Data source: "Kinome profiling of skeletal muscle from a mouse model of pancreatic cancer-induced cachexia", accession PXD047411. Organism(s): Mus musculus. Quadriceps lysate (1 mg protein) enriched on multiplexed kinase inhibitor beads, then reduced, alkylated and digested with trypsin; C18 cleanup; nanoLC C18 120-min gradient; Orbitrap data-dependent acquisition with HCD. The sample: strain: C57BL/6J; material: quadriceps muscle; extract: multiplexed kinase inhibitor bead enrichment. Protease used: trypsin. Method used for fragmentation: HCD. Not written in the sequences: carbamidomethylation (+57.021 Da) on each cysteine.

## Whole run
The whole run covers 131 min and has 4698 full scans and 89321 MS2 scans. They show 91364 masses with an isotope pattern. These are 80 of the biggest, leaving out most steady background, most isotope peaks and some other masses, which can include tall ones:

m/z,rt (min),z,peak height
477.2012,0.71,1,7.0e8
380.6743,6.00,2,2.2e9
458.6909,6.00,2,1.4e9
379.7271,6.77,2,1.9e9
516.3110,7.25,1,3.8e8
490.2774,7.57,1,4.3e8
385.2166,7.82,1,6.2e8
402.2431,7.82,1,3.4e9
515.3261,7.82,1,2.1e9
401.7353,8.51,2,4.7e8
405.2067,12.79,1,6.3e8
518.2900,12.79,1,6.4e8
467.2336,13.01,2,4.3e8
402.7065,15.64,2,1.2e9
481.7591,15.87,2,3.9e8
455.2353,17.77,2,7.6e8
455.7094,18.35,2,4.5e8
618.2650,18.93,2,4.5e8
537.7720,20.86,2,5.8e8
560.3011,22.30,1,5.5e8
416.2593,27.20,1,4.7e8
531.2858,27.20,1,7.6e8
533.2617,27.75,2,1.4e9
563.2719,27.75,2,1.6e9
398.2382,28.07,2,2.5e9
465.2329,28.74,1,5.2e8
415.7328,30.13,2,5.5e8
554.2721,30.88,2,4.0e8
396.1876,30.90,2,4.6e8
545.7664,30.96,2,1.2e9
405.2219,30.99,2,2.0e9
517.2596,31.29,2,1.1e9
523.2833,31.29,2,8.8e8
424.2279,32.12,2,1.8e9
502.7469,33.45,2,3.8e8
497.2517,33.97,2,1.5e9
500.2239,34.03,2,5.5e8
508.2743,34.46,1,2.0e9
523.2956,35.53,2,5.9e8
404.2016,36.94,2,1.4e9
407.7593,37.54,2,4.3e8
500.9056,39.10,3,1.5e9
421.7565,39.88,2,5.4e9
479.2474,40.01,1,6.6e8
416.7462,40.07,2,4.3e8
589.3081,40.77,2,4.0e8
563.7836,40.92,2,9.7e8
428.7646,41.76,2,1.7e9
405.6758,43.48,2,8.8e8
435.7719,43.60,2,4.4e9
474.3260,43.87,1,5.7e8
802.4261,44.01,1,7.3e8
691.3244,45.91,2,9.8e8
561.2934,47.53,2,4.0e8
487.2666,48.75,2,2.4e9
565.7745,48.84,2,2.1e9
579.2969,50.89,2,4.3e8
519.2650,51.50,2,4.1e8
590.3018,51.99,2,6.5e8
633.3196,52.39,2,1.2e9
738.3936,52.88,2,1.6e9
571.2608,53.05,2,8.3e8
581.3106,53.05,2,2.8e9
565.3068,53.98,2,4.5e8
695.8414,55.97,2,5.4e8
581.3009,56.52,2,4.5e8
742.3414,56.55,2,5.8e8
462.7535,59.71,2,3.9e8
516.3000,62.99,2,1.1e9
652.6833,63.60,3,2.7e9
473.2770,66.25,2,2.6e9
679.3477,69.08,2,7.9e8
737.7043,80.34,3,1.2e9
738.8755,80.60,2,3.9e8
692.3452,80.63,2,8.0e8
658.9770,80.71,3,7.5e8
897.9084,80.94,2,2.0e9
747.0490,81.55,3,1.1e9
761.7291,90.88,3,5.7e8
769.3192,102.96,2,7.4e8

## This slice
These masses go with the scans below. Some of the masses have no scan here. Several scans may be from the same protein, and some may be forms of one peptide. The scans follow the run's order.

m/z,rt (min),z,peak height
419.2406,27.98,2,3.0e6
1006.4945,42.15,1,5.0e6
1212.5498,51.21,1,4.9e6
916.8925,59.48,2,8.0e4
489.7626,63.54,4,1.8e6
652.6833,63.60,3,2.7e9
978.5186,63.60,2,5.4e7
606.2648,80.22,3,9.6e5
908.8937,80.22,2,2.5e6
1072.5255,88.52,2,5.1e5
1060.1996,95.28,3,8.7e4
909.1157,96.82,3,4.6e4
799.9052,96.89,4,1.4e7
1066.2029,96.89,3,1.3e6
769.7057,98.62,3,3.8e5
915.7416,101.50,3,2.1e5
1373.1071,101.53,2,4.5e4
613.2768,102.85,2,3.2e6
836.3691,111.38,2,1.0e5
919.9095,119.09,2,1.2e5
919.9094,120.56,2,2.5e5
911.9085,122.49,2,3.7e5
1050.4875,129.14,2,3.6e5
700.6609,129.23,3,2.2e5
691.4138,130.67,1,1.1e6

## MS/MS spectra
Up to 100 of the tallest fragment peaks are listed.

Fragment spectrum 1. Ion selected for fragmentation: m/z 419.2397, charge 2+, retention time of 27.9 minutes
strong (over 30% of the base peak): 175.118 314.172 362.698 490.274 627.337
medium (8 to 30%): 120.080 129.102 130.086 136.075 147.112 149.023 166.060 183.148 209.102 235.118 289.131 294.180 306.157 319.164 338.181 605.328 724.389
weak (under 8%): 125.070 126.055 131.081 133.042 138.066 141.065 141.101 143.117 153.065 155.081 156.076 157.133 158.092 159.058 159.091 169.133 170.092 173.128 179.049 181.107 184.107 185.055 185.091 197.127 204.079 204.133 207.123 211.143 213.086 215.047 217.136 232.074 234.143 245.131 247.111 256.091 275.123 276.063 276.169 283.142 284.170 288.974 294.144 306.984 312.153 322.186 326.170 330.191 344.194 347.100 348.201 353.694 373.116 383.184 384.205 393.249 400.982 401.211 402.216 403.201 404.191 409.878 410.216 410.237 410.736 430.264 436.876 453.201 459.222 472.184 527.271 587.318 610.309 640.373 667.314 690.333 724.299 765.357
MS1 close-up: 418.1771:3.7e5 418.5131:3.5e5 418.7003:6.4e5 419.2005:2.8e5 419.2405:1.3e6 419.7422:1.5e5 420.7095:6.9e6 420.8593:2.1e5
Peak identities: 175.118 [y1 +R], 306.157 [y2 +M], 490.274 [y4 +AI], 627.337 [y5 +H], 314.172 [y5^2], 724.389 [y6 +P], 362.698 [y6^2], 211.143 [b2 +LP], 348.201 [b3 +H], 158.092 [y1-NH3], 289.131 [y2-NH3], 402.216 [y3-NH3], 610.309 [y5-NH3], 330.191 [b3-H2O], 183.148 [a2], 410.237 [p-H2O^2], 181.107 [int HA-CO], 207.123 [int PH-CO], 209.102 [int HA], 217.136 [int IM-CO], 235.118 [int PH], 245.131 [int IM], 322.186 [int HAI]
Shortlist:
1) LPHAIMR (95%)
From: Actin, alpha skeletal muscle (Acta1, P68134) (or a close relative)

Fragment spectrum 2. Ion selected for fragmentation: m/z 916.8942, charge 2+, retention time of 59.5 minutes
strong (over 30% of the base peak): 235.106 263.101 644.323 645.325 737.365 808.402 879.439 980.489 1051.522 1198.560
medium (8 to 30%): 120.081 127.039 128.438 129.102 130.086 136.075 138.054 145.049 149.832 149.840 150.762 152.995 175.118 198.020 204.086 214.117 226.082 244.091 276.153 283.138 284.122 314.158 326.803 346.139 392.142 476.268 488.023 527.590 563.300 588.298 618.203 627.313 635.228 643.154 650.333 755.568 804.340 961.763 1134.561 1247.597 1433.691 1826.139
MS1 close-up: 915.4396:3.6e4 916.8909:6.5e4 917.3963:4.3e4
Peak identities: 276.153 [y2 +EK], 476.268 [y4 +SL], 563.300 [y5 +S], 650.333 [y6 +S], 737.365 [y7 +S], 808.402 [y8 +A], 879.439 [y9 +A], 980.489 [y10 +T], 1051.522 [y11 +A], 1198.560 [y12 +M[+15.9949]], 263.101 [b2 +DF], 392.142 [b3 +E], 635.228 [b5 +NE], 129.102 [y1-H2O], 130.086 [y1-NH3], 1134.561 [y12-CH4SO], 618.203 [b5-NH3], 235.106 [a2], 226.082 [int EN-H2O], 244.091 [int EN], 120.081 [imm. F]
Shortlist:
1) DFENEM[+15.9949]ATAASSSSLEK (99%)
From: Actin, alpha skeletal muscle (Acta1, P68134) (or a close relative)

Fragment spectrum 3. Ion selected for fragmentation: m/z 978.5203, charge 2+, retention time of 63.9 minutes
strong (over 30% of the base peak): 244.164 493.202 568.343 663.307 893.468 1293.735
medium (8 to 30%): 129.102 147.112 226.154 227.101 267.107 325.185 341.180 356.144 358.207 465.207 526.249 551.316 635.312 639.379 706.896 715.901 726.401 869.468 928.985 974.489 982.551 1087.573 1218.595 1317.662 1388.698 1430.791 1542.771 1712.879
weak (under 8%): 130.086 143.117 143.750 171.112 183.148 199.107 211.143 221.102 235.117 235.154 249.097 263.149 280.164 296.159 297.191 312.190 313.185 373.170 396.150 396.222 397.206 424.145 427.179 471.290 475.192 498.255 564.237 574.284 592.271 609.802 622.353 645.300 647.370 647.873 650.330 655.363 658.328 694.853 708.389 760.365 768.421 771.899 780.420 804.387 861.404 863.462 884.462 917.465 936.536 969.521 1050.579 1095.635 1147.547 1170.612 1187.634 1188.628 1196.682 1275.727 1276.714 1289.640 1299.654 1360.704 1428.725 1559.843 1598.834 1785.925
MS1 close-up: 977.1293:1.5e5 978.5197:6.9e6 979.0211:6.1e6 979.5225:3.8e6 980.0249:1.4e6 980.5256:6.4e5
Peak identities: 147.112 [y1 +K], 244.164 [y2 +P], 358.207 [y3 +N], 471.290 [y4 +L], 568.343 [y5 +P], 639.379 [y6 +A], 768.421 [y7 +E], 869.468 [y8 +T], 982.551 [y9 +L], 1095.635 [y10 +L], 1196.682 [y11 +T], 1293.735 [y12 +P], 647.370 [y12^2], 1430.791 [y13 +H], 715.901 [y13^2], 1559.843 [y14 +E], 780.420 [y14^2], 1785.925 [y16 +PE], 893.468 [y16^2], 928.985 [y17^2 +A], 171.112 [b2 +VA], 397.206 [b4 +PE], 526.249 [b5 +E], 663.307 [b6 +H], 760.365 [b7 +P], 861.404 [b8 +T], 974.489 [b9 +L], 1087.573 [b10 +L], 1188.628 [b11 +T], 1317.662 [b12 +E], 1388.698 [b13 +A], 694.853 [b13^2], 1598.834 [b15 +PL], 1712.879 [b16 +N], 129.102 [y1-H2O], 130.086 [y1-NH3], 226.154 [y2-H2O], 341.180 [y3-NH3], 551.316 [y5-NH3], 622.353 [y6-NH3], 1275.727 [y12-H2O], 1276.714 [y12-NH3], 706.896 [y13-H2O^2], 884.462 [y16-H2O^2], 645.300 [b6-H2O], 1170.612 [b11-H2O], 1299.654 [b12-H2O], 650.330 [b12-H2O^2], 143.117 [a2], 498.255 [a5], 635.312 [a6], 1360.704 [a13], 969.521 [p-H2O^2], 183.148 [int PL-CO], 199.107 [int PT], 211.143 [int PL], 227.101 [int PE], 235.117 [int HP], 249.097 [int EH-H2O], 267.107 [int EH], 312.190 [int PTL], 325.185 [int PLN], 356.144 [int PEE], 396.150 [int EEH], 396.222 [int APLN], 427.179 [int APEE], 465.207 [int EHPT], 493.202 [int PEEH], 655.363 [int PTLLTE], 647.873 [y12^2+i]
Shortlist:
1) VAPEEHPTLLTEAPLNPK (99%)
From: Actin, alpha skeletal muscle (Acta1, P68134) (or a close relative)

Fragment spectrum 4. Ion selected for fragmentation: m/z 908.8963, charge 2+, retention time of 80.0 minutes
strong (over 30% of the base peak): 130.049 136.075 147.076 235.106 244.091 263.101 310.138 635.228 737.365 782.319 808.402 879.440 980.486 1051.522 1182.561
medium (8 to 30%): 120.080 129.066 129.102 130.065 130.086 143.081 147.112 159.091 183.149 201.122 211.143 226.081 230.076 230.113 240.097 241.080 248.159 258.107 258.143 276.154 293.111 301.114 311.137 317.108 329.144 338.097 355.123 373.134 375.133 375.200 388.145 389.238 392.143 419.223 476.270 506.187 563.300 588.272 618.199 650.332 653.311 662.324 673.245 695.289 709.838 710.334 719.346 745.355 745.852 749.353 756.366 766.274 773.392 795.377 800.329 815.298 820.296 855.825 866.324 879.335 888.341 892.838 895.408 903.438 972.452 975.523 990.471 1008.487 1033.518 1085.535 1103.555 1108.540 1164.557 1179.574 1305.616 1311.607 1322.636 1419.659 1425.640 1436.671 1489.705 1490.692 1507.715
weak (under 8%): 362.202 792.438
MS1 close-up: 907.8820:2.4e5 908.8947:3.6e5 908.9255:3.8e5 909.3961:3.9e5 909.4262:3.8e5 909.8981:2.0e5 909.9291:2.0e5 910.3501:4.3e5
Relative to scan 2, this peptide measures about 16.00 Da lighter. Shared peaks include scan 2's y4, y5, y6, y7, y8, y9, y10 and y11. Moved by the same mass: that scan's y12 to 1182.561.
Peak identities: 147.112 [y1 +K], 276.154 [y2 +E], 389.238 [y3 +L], 476.270 [y4 +S], 563.300 [y5 +S], 650.332 [y6 +S], 737.365 [y7 +S], 808.402 [y8 +A], 879.440 [y9 +A], 980.486 [y10 +T], 1051.522 [y11 +A], 1182.561 [y12 +M], 1311.607 [y13 +E], 1425.640 [y14 +N], 263.101 [b2 +DF], 392.143 [b3 +E], 506.187 [b4 +N], 635.228 [b5 +E], 766.274 [b6 +M], 129.102 [y1-H2O], 130.086 [y1-NH3], 258.143 [y2-H2O], 1033.518 [y11-H2O], 1164.557 [y12-H2O], 618.199 [b5-NH3], 235.106 [a2], 143.081 [int AA], 201.122 [int SL], 226.081 [int EN-H2O], 230.113 [int AAS], 244.091 [int EN], 355.123 [int ENE-H2O], 373.134 [int ENE], 375.133 [int NEM], 120.080 [imm. F]
Shortlist:
1) DFENEMATAASSSSLEK (99%)
From: Actin, alpha skeletal muscle (Acta1, P68134) (or a close relative)

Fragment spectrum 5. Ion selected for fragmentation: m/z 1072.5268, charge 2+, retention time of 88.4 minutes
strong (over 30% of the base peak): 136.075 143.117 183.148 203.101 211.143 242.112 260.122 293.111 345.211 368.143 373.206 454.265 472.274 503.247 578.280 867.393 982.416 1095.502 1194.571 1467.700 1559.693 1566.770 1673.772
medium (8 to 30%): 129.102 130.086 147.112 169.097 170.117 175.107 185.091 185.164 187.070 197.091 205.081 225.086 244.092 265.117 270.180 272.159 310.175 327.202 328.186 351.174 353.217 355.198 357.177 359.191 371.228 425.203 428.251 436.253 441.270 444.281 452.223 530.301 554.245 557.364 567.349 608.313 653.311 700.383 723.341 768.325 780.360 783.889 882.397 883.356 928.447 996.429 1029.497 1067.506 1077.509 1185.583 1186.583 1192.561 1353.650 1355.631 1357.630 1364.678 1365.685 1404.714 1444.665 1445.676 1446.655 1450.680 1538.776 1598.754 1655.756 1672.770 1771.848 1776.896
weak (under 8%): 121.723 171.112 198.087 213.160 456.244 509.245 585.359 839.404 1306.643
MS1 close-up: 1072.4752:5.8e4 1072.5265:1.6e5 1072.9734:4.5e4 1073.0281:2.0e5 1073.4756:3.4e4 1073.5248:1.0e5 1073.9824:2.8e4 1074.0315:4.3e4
Peak identities: 205.081 [y2 +EG], 368.143 [y3 +Y], 578.280 [y5 +PI], 928.447 [y8 +HNV], 1029.497 [y9 +T], 1185.583 [y11 +GV], 1357.630 [y13 +GD], 1444.665 [y14 +S], 1559.693 [y15 +D], 1672.770 [y16 +L], 1771.848 [y17 +V], 203.101 [b2 +TT], 260.122 [b3 +G], 373.206 [b4 +I], 472.274 [b5 +V], 585.359 [b6 +L], 700.383 [b7 +D], 1353.650 [b14], 1467.700 [b15 +N], 1566.770 [b16 +V], 783.889 [b16^2], 1776.896 [b18 +PI], 187.070 [y2-H2O], 1655.756 [y16-NH3], 185.091 [b2-H2O], 242.112 [b3-H2O], 355.198 [b4-H2O], 454.265 [b5-H2O], 567.349 [b6-H2O], 1450.680 [b15-NH3], 175.107 [a2], 345.211 [a4], 444.281 [a5], 557.364 [a6], 1538.776 [a16], 143.117 [int GI-CO], 171.112 [int GI], 183.148 [int PI-CO], 185.164 [int IV-CO], 211.143 [int PI], 213.160 [int IV], 265.117 [int YE-CO], 270.180 [int GIV], 272.159 [int TGI], 293.111 [int YE], 328.186 [int VLD], 351.174 [int HNV], 371.228 [int TGIV], 441.270 [int IVLD], 452.223 [int VTHN], 503.247 [int PIYE], 136.075 [imm. Y], 1186.583 [y11+i], 1445.676 [y14+i], 1673.772 [y16+i]
Shortlist:
1) TTGIVLDSGDGVTHNVPIYEG (99%)
From: Actin, alpha skeletal muscle (Acta1, P68134) (or a close relative)

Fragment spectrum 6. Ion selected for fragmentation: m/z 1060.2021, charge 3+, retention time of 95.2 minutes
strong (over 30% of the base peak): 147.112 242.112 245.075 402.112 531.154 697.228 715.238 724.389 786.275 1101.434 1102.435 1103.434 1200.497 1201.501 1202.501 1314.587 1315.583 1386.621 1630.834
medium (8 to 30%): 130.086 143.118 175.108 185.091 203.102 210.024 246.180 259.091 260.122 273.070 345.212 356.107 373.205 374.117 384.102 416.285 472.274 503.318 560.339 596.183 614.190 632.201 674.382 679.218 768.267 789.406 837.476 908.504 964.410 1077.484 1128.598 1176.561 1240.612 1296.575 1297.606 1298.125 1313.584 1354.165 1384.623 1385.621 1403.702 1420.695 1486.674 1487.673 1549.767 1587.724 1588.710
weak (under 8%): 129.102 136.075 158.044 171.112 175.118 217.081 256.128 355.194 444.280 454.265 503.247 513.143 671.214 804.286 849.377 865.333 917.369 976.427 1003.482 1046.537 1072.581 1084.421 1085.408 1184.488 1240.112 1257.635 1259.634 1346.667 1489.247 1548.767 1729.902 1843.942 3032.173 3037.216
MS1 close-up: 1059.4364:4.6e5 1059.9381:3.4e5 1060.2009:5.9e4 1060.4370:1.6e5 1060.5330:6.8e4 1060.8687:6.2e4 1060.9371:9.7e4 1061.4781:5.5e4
Peak identities: 175.118 [y1 +R], 724.389 [y6], 837.476 [y7 +L], 908.504 [y8 +A], 1128.598 [y10 +GY], 1257.635 [y11 +E], 1420.695 [y12 +Y], 1630.834 [y14 +PI], 1729.902 [y15 +V], 1843.942 [y16 +N], 1240.112 [y23^2], 1297.606 [y24^2 +D], 1354.165 [y25^2 +L], 1403.702 [y26^2 +V], 203.102 [b2 +TT], 260.122 [b3 +G], 373.205 [b4 +I], 472.274 [b5 +V], 1548.767 [b16], 1240.612 [y11-NH3], 185.091 [b2-H2O], 242.112 [b3-H2O], 355.194 [b4-H2O], 454.265 [b5-H2O], 175.108 [a2], 345.212 [a4], 444.280 [a5], 503.247 [int PIYE], 136.075 [imm. Y], 1549.767 [b16+i]
Shortlist:
1) TTGIVLDSGD[-18.0106]GVTHNVPIYEGYALPHAIMR (50%)
2) TTGIVLDSGDGVT[-18.0106]HNVPIYEGYALPHAIMR (20%)
3) TTGIVLDS[-18.0106]GDGVTHNVPIYEGYALPHAIMR (15%)
4) something unlisted (15%)
Too few site-determining ions to place the modification firmly.
From: Actin, alpha skeletal muscle (Acta1, P68134) (or a close relative)

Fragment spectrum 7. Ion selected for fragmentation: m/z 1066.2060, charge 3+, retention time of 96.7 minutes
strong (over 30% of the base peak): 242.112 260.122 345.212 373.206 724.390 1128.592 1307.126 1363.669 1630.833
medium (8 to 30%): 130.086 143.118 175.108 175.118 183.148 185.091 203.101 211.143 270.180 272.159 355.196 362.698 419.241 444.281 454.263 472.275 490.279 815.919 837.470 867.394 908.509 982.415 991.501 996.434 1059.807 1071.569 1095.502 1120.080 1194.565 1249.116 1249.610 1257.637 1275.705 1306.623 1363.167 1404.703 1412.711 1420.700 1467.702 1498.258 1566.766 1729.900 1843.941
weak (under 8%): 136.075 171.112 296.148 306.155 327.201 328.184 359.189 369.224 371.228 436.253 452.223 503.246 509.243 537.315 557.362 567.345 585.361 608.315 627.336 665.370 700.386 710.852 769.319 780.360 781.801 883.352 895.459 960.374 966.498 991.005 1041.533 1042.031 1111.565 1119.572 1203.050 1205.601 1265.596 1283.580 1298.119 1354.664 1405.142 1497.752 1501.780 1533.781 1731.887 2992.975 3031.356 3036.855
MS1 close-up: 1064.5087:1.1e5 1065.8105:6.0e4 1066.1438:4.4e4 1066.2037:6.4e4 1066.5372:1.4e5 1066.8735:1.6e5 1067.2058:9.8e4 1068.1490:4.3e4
Compared with scan 5, the neutral mass is about 1052.56 Da heavier. The peaks in common include scan 5's b2, b3, b4, b5, b6, b7, b15 and b16. Moved by the same mass: that scan's y2 to 1257.637 (y11 here), y3 to 1420.700 (y12 here), y5 to 1630.833 (y14 here).
Peak identities: 175.118 [y1 +R], 306.155 [y2 +M], 419.241 [y3 +I], 490.279 [y4 +A], 627.336 [y5 +H], 724.390 [y6 +P], 362.698 [y6^2], 837.470 [y7 +L], 908.509 [y8 +A], 1071.569 [y9 +Y], 1128.592 [y10 +G], 1257.637 [y11 +E], 1420.700 [y12 +Y], 710.852 [y12^2], 1533.781 [y13 +I], 1630.833 [y14 +P], 815.919 [y14^2], 1729.900 [y15 +V], 1843.941 [y16 +N], 991.005 [y17^2 +H], 1041.533 [y18^2 +T], 1119.572 [y20^2 +GV], 1205.601 [y22^2 +GD], 1249.116 [y23^2 +S], 1306.623 [y24^2 +D], 1363.167 [y25^2 +L], 1412.711 [y26^2 +V], 1497.752 [y28^2 +GI], 203.101 [b2 +TT], 260.122 [b3 +G], 373.206 [b4 +I], 472.275 [b5 +V], 585.361 [b6 +L], 700.386 [b7 +D], 1467.702 [b15], 1566.766 [b16 +V], 1111.565 [y10-NH3], 1298.119 [y24-NH3^2], 1354.664 [y25-NH3^2], 185.091 [b2-H2O], 242.112 [b3-H2O], 355.196 [b4-H2O], 454.263 [b5-H2O], 567.345 [b6-H2O], 175.108 [a2], 345.212 [a4], 444.281 [a5], 557.362 [a6], 143.118 [int GI-CO], 171.112 [int GI], 183.148 [int PI-CO], 211.143 [int PI], 270.180 [int GIV], 272.159 [int TGI], 328.184 [int VLD], 371.228 [int TGIV], 452.223 [int VTHN], 503.246 [int PIYE], 136.075 [imm. Y], 991.501 [y17^2+i], 1042.031 [y18^2+i], 1120.080 [y20^2+i], 1249.610 [y23^2+i], 1307.126 [y24^2+i], 1363.669 [y25^2+i], 1498.258 [y28^2+i]
Shortlist:
1) TTGIVLDSGDGVTHNVPIYEGYALPHAIMR (99%)
From: Actin, alpha skeletal muscle (Acta1, P68134) (or a close relative)

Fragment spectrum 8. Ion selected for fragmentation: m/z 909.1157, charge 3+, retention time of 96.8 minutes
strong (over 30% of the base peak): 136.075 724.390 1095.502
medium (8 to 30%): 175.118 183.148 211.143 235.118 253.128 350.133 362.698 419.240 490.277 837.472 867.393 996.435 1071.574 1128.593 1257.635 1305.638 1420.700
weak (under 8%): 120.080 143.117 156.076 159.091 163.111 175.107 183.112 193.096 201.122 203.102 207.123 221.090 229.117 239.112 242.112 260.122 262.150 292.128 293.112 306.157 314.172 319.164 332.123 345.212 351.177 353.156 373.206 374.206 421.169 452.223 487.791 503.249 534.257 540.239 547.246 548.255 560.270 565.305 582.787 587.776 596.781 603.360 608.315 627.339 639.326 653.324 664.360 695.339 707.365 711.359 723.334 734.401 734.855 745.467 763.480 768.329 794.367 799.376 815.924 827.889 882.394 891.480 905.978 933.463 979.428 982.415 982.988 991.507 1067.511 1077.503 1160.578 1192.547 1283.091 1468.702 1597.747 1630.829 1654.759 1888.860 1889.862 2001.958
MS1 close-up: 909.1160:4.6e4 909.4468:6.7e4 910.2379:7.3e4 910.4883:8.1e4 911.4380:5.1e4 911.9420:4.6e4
Compared with scan 7, the neutral mass is about 471.27 Da lighter. Recurring here: that scan's y6^2, y7, y9, y10, y11, y12, y14 and y14^2. Moved by the same mass: scan 7's b7 to 229.117 (b2 here), b15 to 996.435 (b10 here), b16 to 1095.502 (b11 here).
Peak identities: 175.118 [y1 +R], 306.157 [y2 +M], 419.240 [y3 +I], 490.277 [y4 +A], 627.339 [y5 +H], 314.172 [y5^2], 724.390 [y6 +P], 362.698 [y6^2], 837.472 [y7 +L], 1071.574 [y9 +YA], 1128.593 [y10 +G], 1257.635 [y11 +E], 1420.700 [y12 +Y], 1630.829 [y14 +PI], 815.924 [y14^2], 229.117 [b2 +LD], 882.394 [b9], 996.435 [b10 +N], 1095.502 [b11 +V], 548.255 [b11^2], 1192.547 [b12 +P], 596.781 [b12^2], 1305.638 [b13 +I], 653.324 [b13^2], 1468.702 [b14 +Y], 734.855 [b14^2], 1597.747 [b15 +E], 799.376 [b15^2], 1654.759 [b16 +G], 827.889 [b16^2], 1888.860 [b18 +YA], 2001.958 [b19 +L], 707.365 [y6-NH3], 891.480 [y8-NH3], 587.776 [b12-H2O^2], 201.122 [a2], 1067.511 [a11], 183.148 [int PI-CO], 193.096 [int GY-CO], 207.123 [int PH-CO], 211.143 [int PI], 221.090 [int GY], 235.118 [int PH], 239.112 [int TH], 292.128 [int GYA], 293.112 [int YE], 332.123 [int YEG-H2O], 350.133 [int YEG], 351.177 [int HNV], 353.156 [int THN], 374.206 [int PIY], 421.169 [int EGYA], 452.223 [int VTHN], 503.249 [int PIYE], 560.270 [int PIYEG], 723.334 [int PIYEGY], 136.075 [imm. Y], 1889.862 [b18+i]
Shortlist:
1) LDSGDGVTHNVPIYEGYALPHAIMR (99%)
From: Actin, alpha skeletal muscle (Acta1, P68134) (or a close relative)

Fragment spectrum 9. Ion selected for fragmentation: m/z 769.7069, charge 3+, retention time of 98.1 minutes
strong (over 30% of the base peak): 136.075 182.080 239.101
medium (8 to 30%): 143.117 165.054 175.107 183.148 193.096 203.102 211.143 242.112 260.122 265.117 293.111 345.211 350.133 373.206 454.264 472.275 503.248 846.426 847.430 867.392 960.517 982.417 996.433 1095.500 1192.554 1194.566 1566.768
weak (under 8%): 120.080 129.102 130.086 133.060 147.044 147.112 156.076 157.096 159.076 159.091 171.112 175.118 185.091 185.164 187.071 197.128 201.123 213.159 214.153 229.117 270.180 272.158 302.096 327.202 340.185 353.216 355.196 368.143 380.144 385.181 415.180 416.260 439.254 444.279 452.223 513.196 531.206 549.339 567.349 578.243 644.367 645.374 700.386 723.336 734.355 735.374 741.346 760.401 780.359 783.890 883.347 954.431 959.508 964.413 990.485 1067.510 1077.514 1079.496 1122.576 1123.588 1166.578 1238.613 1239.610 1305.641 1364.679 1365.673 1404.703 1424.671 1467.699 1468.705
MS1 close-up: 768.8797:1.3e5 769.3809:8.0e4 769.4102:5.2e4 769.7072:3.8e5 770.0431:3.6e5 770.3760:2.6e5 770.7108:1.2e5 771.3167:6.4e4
Compared with scan 5, the neutral mass is about 163.06 Da heavier. Shared peaks include scan 5's b2, b3, b4, b5, b7, b15, b16 and b16^2. Moved by the same mass: that scan's y2 to 368.143 (y3 here), y3 to 531.206 (y4 here), y5 to 741.346 (y6 here), y9 to 1192.554 (y10 here).
Peak identities: 182.080 [y1 +Y], 239.101 [y2 +G], 368.143 [y3 +E], 531.206 [y4 +Y], 741.346 [y6 +PI], 1192.554 [y10], 203.102 [b2 +TT], 260.122 [b3 +G], 373.206 [b4 +I], 472.275 [b5 +V], 700.386 [b7 +LD], 1467.699 [b15], 734.355 [b15^2], 1566.768 [b16 +V], 783.890 [b16^2], 350.133 [y3-H2O], 513.196 [y4-H2O], 723.336 [y6-H2O], 185.091 [b2-H2O], 242.112 [b3-H2O], 355.196 [b4-H2O], 454.264 [b5-H2O], 567.349 [b6-H2O], 175.107 [a2], 345.211 [a4], 444.279 [a5], 129.102 [int GV-CO], 143.117 [int GI-CO], 157.096 [int GV], 159.076 [int TG], 171.112 [int GI], 183.148 [int PI-CO], 185.164 [int IV-CO], 187.071 [int EG], 197.128 [int VP], 201.123 [int VT], 211.143 [int PI], 213.159 [int IV], 229.117 [int LD], 265.117 [int YE-CO], 270.180 [int GIV], 272.158 [int TGI], 293.111 [int YE], 452.223 [int VTHN], 503.248 [int PIYE], 136.075 [imm. Y], 1468.705 [b15+i]
Shortlist:
1) TTGIVLDSGDGVTHNVPIYEGY (99%)
From: Actin, alpha skeletal muscle (Acta1, P68134) (or a close relative)

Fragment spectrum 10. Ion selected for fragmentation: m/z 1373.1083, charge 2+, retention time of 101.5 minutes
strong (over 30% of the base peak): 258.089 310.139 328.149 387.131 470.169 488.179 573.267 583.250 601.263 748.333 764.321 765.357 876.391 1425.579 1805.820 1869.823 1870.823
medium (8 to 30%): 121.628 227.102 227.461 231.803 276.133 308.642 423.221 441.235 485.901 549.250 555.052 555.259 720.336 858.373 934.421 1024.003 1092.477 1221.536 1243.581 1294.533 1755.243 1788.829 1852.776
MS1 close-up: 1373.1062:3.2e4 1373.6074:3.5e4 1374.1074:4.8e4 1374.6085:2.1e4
Peak identities: 764.321 [y6], 934.421 [y8 +GI], 1092.477 [y10 +SA], 1221.536 [y11 +E], 1425.579 [y13 +GM[+15.9949]], 1869.823 [y17], 258.089 [b2 +CP], 387.131 [b3 +E], 488.179 [b4 +T], 601.263 [b5 +L], 748.333 [b6 +F], 876.391 [b7 +Q], 1805.820 [y17-CH4SO], 1852.776 [y17-NH3], 470.169 [b4-H2O], 583.250 [b5-H2O], 858.373 [b7-H2O], 573.267 [a5], 720.336 [a6], 227.102 [int PE], 276.133 [int FQ], 310.139 [int PET-H2O], 328.149 [int PET], 441.235 [int PETL], 1870.823 [y17+i]
Shortlist:
1) CPETLFQPSFIGM[+15.9949]ESAGIHETTYN (90%)
From: Actin, alpha skeletal muscle (Acta1, P68134) (or a close relative)

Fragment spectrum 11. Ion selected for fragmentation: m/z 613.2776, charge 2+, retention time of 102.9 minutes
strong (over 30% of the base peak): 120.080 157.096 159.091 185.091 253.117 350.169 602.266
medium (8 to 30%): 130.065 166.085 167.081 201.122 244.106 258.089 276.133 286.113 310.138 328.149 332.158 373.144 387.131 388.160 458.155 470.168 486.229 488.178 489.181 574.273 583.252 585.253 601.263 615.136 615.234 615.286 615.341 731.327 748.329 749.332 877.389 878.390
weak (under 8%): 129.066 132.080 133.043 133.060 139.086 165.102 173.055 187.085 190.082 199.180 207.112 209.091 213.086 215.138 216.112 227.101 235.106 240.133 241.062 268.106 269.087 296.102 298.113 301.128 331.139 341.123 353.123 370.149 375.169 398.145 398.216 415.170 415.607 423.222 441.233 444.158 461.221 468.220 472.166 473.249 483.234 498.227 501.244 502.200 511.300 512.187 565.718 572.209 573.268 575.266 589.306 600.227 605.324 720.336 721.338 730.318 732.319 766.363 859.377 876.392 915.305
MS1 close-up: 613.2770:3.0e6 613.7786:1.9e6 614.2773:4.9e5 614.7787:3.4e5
Against scan 10, the neutral mass is about 1519.66 Da lighter. Shared peaks include scan 10's b2, b3, b4, b5, b6 and b7. Shifted by that mass: that scan's y17 to 350.169 (y3 here).
Peak identities: 166.085 [y1 +F], 253.117 [y2 +S], 350.169 [y3 +P], 258.089 [b2 +CP], 387.131 [b3 +E], 488.178 [b4 +T], 601.263 [b5 +L], 748.329 [b6 +F], 876.392 [b7 +Q], 235.106 [y2-H2O], 332.158 [y3-H2O], 470.168 [b4-H2O], 583.252 [b5-H2O], 730.318 [b6-H2O], 133.043 [a1], 573.268 [a5], 720.336 [a6], 310.138 [int PET-H2O], 328.149 [int PET], 441.233 [int PETL], 120.080 [imm. F]
Shortlist:
1) CPETLFQPSF (99%)
From: Actin, alpha skeletal muscle (Acta1, P68134) (or a close relative)

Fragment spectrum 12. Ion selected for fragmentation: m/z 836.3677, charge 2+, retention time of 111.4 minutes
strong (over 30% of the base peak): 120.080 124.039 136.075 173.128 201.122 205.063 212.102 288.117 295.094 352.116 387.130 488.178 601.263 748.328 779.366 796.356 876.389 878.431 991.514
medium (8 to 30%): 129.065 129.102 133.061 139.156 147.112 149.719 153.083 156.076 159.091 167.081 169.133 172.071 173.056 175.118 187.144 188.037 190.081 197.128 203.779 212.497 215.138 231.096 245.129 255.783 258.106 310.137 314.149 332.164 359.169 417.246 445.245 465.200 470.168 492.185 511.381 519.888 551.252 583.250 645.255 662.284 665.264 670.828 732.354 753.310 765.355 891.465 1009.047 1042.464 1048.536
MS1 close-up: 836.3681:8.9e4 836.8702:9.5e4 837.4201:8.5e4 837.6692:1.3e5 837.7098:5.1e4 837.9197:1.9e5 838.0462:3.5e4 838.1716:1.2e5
Compared with scan 10, this peptide measures about 1073.48 Da lighter. Recurring here: scan 10's b3, b4, b5, b6 and b7. Shifted by that mass: scan 10's y17 to 796.356 (y7 here).
Peak identities: 295.094 [y2 +M[+15.9949]E], 352.116 [y3 +G], 465.200 [y4 +I], 796.356 [y7 +PSF], 387.130 [b3 +CPE], 488.178 [b4 +T], 601.263 [b5 +L], 748.328 [b6 +F], 876.389 [b7 +Q], 231.096 [y2-CH4SO], 288.117 [y3-CH4SO], 732.354 [y7-CH4SO], 470.168 [b4-H2O], 583.250 [b5-H2O], 1042.464 [b9-H2O], 445.245 [int PSFI], 120.080 [imm. F]
Shortlist:
1) CPETLFQPSFIGM[+15.9949]E (99%)
From: Actin, alpha skeletal muscle (Acta1, P68134) (or a close relative)

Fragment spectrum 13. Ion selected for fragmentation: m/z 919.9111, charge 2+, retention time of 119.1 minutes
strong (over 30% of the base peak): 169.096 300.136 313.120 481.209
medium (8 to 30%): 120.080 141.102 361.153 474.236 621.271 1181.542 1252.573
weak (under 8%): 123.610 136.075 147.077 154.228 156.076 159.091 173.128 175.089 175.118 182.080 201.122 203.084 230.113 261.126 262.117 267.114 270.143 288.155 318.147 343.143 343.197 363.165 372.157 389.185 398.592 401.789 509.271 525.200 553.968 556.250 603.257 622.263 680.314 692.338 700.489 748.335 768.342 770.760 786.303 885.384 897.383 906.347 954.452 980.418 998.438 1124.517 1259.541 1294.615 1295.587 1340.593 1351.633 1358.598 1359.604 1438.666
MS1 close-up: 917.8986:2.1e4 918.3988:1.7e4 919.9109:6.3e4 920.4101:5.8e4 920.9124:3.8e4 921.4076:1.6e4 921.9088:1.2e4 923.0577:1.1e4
Peak identities: 182.080 [y1 +Y], 313.120 [y2 +M], 481.209 [y4 +PA], 361.153 [b3 +MTQ], 474.236 [b4 +I], 621.271 [b5 +M[+15.9949]], 768.342 [b6 +F], 897.383 [b7 +E], 998.438 [b8 +T], 1259.541 [b10 +FN], 1358.598 [b11 +V], 343.143 [b3-H2O], 603.257 [b5-H2O], 980.418 [b8-H2O], 1294.615 [b11-CH4SO], 1340.593 [b11-H2O], 300.136 [int PAM], 343.197 [int TQI], 363.165 [int TFN], 389.185 [int QIM[+15.9949]], 525.200 [int M[+15.9949]FET], 120.080 [imm. F], 136.075 [imm. Y], 1359.604 [b11+i]
Shortlist:
1) MTQIM[+15.9949]FETFNVPAMY (99%)
From: Actin, alpha skeletal muscle (Acta1, P68134) (or a close relative)

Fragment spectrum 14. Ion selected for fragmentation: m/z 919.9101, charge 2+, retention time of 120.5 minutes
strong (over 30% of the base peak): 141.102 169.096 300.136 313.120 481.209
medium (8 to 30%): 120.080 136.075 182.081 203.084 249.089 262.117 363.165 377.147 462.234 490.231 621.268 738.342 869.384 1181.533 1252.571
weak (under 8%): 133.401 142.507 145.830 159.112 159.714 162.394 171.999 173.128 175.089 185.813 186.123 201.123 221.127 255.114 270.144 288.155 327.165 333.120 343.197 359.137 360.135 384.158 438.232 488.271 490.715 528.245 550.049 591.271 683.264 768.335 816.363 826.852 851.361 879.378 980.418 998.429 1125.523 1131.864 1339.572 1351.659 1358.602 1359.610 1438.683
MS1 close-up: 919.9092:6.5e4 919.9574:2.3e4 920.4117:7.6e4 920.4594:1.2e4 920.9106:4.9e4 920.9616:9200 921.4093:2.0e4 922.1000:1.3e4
Same precursor as scan 13. A modification may sit on another residue here, which would move the fragments between the two sites. Recurring here: that scan's b5, b6, b8, b11, y1, y2 and y4.
Peak identities: 182.081 [y1 +Y], 313.120 [y2 +M], 384.158 [y3 +A], 481.209 [y4 +P], 249.089 [b2 +M[+15.9949]T], 377.147 [b3 +Q], 490.231 [b4 +I], 621.268 [b5 +M], 768.335 [b6 +F], 998.429 [b8 +ET], 1358.602 [b11 +FNV], 359.137 [b3-H2O], 879.378 [b7-H2O], 980.418 [b8-H2O], 462.234 [a4], 300.136 [int PAM], 343.197 [int TQI], 363.165 [int TFN], 120.080 [imm. F], 136.075 [imm. Y], 1359.610 [b11+i]
Shortlist:
1) M[+15.9949]TQIMFETFNVPAMY (99%)
From: Actin, alpha skeletal muscle (Acta1, P68134) (or a close relative)

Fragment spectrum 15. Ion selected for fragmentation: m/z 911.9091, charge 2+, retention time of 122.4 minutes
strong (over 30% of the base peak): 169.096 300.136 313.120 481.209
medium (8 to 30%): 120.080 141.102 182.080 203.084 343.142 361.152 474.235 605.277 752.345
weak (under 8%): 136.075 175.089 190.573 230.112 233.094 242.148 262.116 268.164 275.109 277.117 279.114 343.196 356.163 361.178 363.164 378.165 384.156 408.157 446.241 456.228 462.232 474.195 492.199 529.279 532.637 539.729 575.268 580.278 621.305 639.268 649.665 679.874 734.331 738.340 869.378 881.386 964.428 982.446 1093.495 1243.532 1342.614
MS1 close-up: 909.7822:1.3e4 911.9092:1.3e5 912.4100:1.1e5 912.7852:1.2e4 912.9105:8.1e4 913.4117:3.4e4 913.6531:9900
Against scan 14, the neutral mass is about 16.00 Da lighter. The peaks in common include that scan's y1, y2, y3 and y4. Shifted by that mass: scan 14's b2 to 233.094, b3 to 361.152, b4 to 474.235, b5 to 605.277, b6 to 752.345.
Peak identities: 182.080 [y1 +Y], 313.120 [y2 +M], 384.156 [y3 +A], 481.209 [y4 +P], 580.278 [y5 +V], 233.094 [b2 +MT], 361.152 [b3 +Q], 474.235 [b4 +I], 605.277 [b5 +M], 752.345 [b6 +F], 881.386 [b7 +E], 1243.532 [b10 +TFN], 1342.614 [b11 +V], 343.142 [b3-H2O], 456.228 [b4-H2O], 734.331 [b6-H2O], 964.428 [b8-H2O], 446.241 [a4], 141.102 [int PA-CO], 169.096 [int PA], 175.089 [int AM-CO], 203.084 [int AM], 230.112 [int TQ], 242.148 [int QI], 262.116 [int FN], 268.164 [int VPA], 277.117 [int FE], 279.114 [int MF], 300.136 [int PAM], 343.196 [int TQI], 363.164 [int TFN], 378.165 [int FET], 408.157 [int MFE], 462.232 [int TFNV], 120.080 [imm. F], 136.075 [imm. Y]
Shortlist:
1) MTQIMFETFNVPAMY (99%)
From: Actin, alpha skeletal muscle (Acta1, P68134) (or a close relative)

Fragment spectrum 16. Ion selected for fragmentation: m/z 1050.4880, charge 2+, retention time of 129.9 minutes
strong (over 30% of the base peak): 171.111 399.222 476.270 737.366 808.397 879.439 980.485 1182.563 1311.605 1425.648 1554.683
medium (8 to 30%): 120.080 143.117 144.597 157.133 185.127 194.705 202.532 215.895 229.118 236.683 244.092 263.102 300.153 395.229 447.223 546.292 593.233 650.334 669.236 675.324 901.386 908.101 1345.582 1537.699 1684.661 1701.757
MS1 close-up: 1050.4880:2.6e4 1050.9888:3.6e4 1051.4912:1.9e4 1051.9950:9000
Compared with scan 4, the neutral mass is about 283.18 Da heavier. Shared peaks include that scan's y6, y7, y8, y9, y10, y12, y13 and y14. Shifted by that mass: that scan's b2 to 546.292 (b5 here).
Peak identities: 476.270 [y4], 650.334 [y6 +SS], 737.366 [y7 +S], 808.397 [y8 +A], 879.439 [y9 +A], 980.485 [y10 +T], 1182.563 [y12 +MA], 1311.605 [y13 +E], 1425.648 [y14 +N], 1554.683 [y15 +E], 1701.757 [y16 +F], 171.111 [b2 +VA], 399.222 [b4 +LD], 546.292 [b5 +F], 901.386 [b8-NH3], 143.117 [a2], 157.133 [int AL-CO], 185.127 [int AL], 229.118 [int LD], 244.092 [int EN], 263.102 [int DF], 300.153 [int ALD], 447.223 [int ALDF], 120.080 [imm. F]
Shortlist:
1) VALDFENEMATAASSSSLEK (99%)
From: Actin, alpha skeletal muscle (Acta1, P68134) (or a close relative)

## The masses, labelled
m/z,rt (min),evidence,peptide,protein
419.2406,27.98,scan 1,LPHAIMR,Acta1 (or a close relative)
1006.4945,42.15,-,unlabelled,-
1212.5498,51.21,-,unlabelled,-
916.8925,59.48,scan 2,DFENEM[+15.9949]ATAASSSSLEK,Acta1 (or a close relative)
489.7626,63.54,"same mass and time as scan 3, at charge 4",VAPEEHPTLLTEAPLNPK,Acta1 (or a close relative)
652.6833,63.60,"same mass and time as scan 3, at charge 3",VAPEEHPTLLTEAPLNPK,Acta1 (or a close relative)
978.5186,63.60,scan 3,VAPEEHPTLLTEAPLNPK,Acta1 (or a close relative)
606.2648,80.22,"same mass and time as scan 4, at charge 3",DFENEMATAASSSSLEK,Acta1 (or a close relative)
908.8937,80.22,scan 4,DFENEMATAASSSSLEK,Acta1 (or a close relative)
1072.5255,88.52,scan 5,TTGIVLDSGDGVTHNVPIYEG,Acta1 (or a close relative)
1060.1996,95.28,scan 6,TTGIVLDSGD[-18.0106]GVTHNVPIYEGYALPHAIMR (site uncertain),Acta1 (or a close relative)
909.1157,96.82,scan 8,LDSGDGVTHNVPIYEGYALPHAIMR,Acta1 (or a close relative)
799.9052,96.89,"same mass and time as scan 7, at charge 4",TTGIVLDSGDGVTHNVPIYEGYALPHAIMR,Acta1 (or a close relative)
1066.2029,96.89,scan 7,TTGIVLDSGDGVTHNVPIYEGYALPHAIMR,Acta1 (or a close relative)
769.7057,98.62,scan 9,TTGIVLDSGDGVTHNVPIYEGY,Acta1 (or a close relative)
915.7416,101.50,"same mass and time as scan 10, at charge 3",CPETLFQPSFIGM[+15.9949]ESAGIHETTYN,Acta1 (or a close relative)
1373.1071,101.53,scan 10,CPETLFQPSFIGM[+15.9949]ESAGIHETTYN,Acta1 (or a close relative)
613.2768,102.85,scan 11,CPETLFQPSF,Acta1 (or a close relative)
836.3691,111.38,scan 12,CPETLFQPSFIGM[+15.9949]E,Acta1 (or a close relative)
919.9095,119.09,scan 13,MTQIM[+15.9949]FETFNVPAMY,Acta1 (or a close relative)
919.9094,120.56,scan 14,M[+15.9949]TQIMFETFNVPAMY,Acta1 (or a close relative)
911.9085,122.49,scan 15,MTQIMFETFNVPAMY,Acta1 (or a close relative)
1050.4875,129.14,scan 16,VALDFENEMATAASSSSLEK,Acta1 (or a close relative)
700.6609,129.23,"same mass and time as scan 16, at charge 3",VALDFENEMATAASSSSLEK,Acta1 (or a close relative)
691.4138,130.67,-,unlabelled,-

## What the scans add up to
- Scans 1, 2, 3, 4, 5, 6, 7, 8, 9, 10, 11, 12, 13, 14, 15 and 16: 12 peptides of Actin, alpha skeletal muscle (Acta1, P68134). These scans cover residues 98-115, 121-135, 150-179, 221-240 and 259-282 of its 377 residues. Each could also come from a close relative.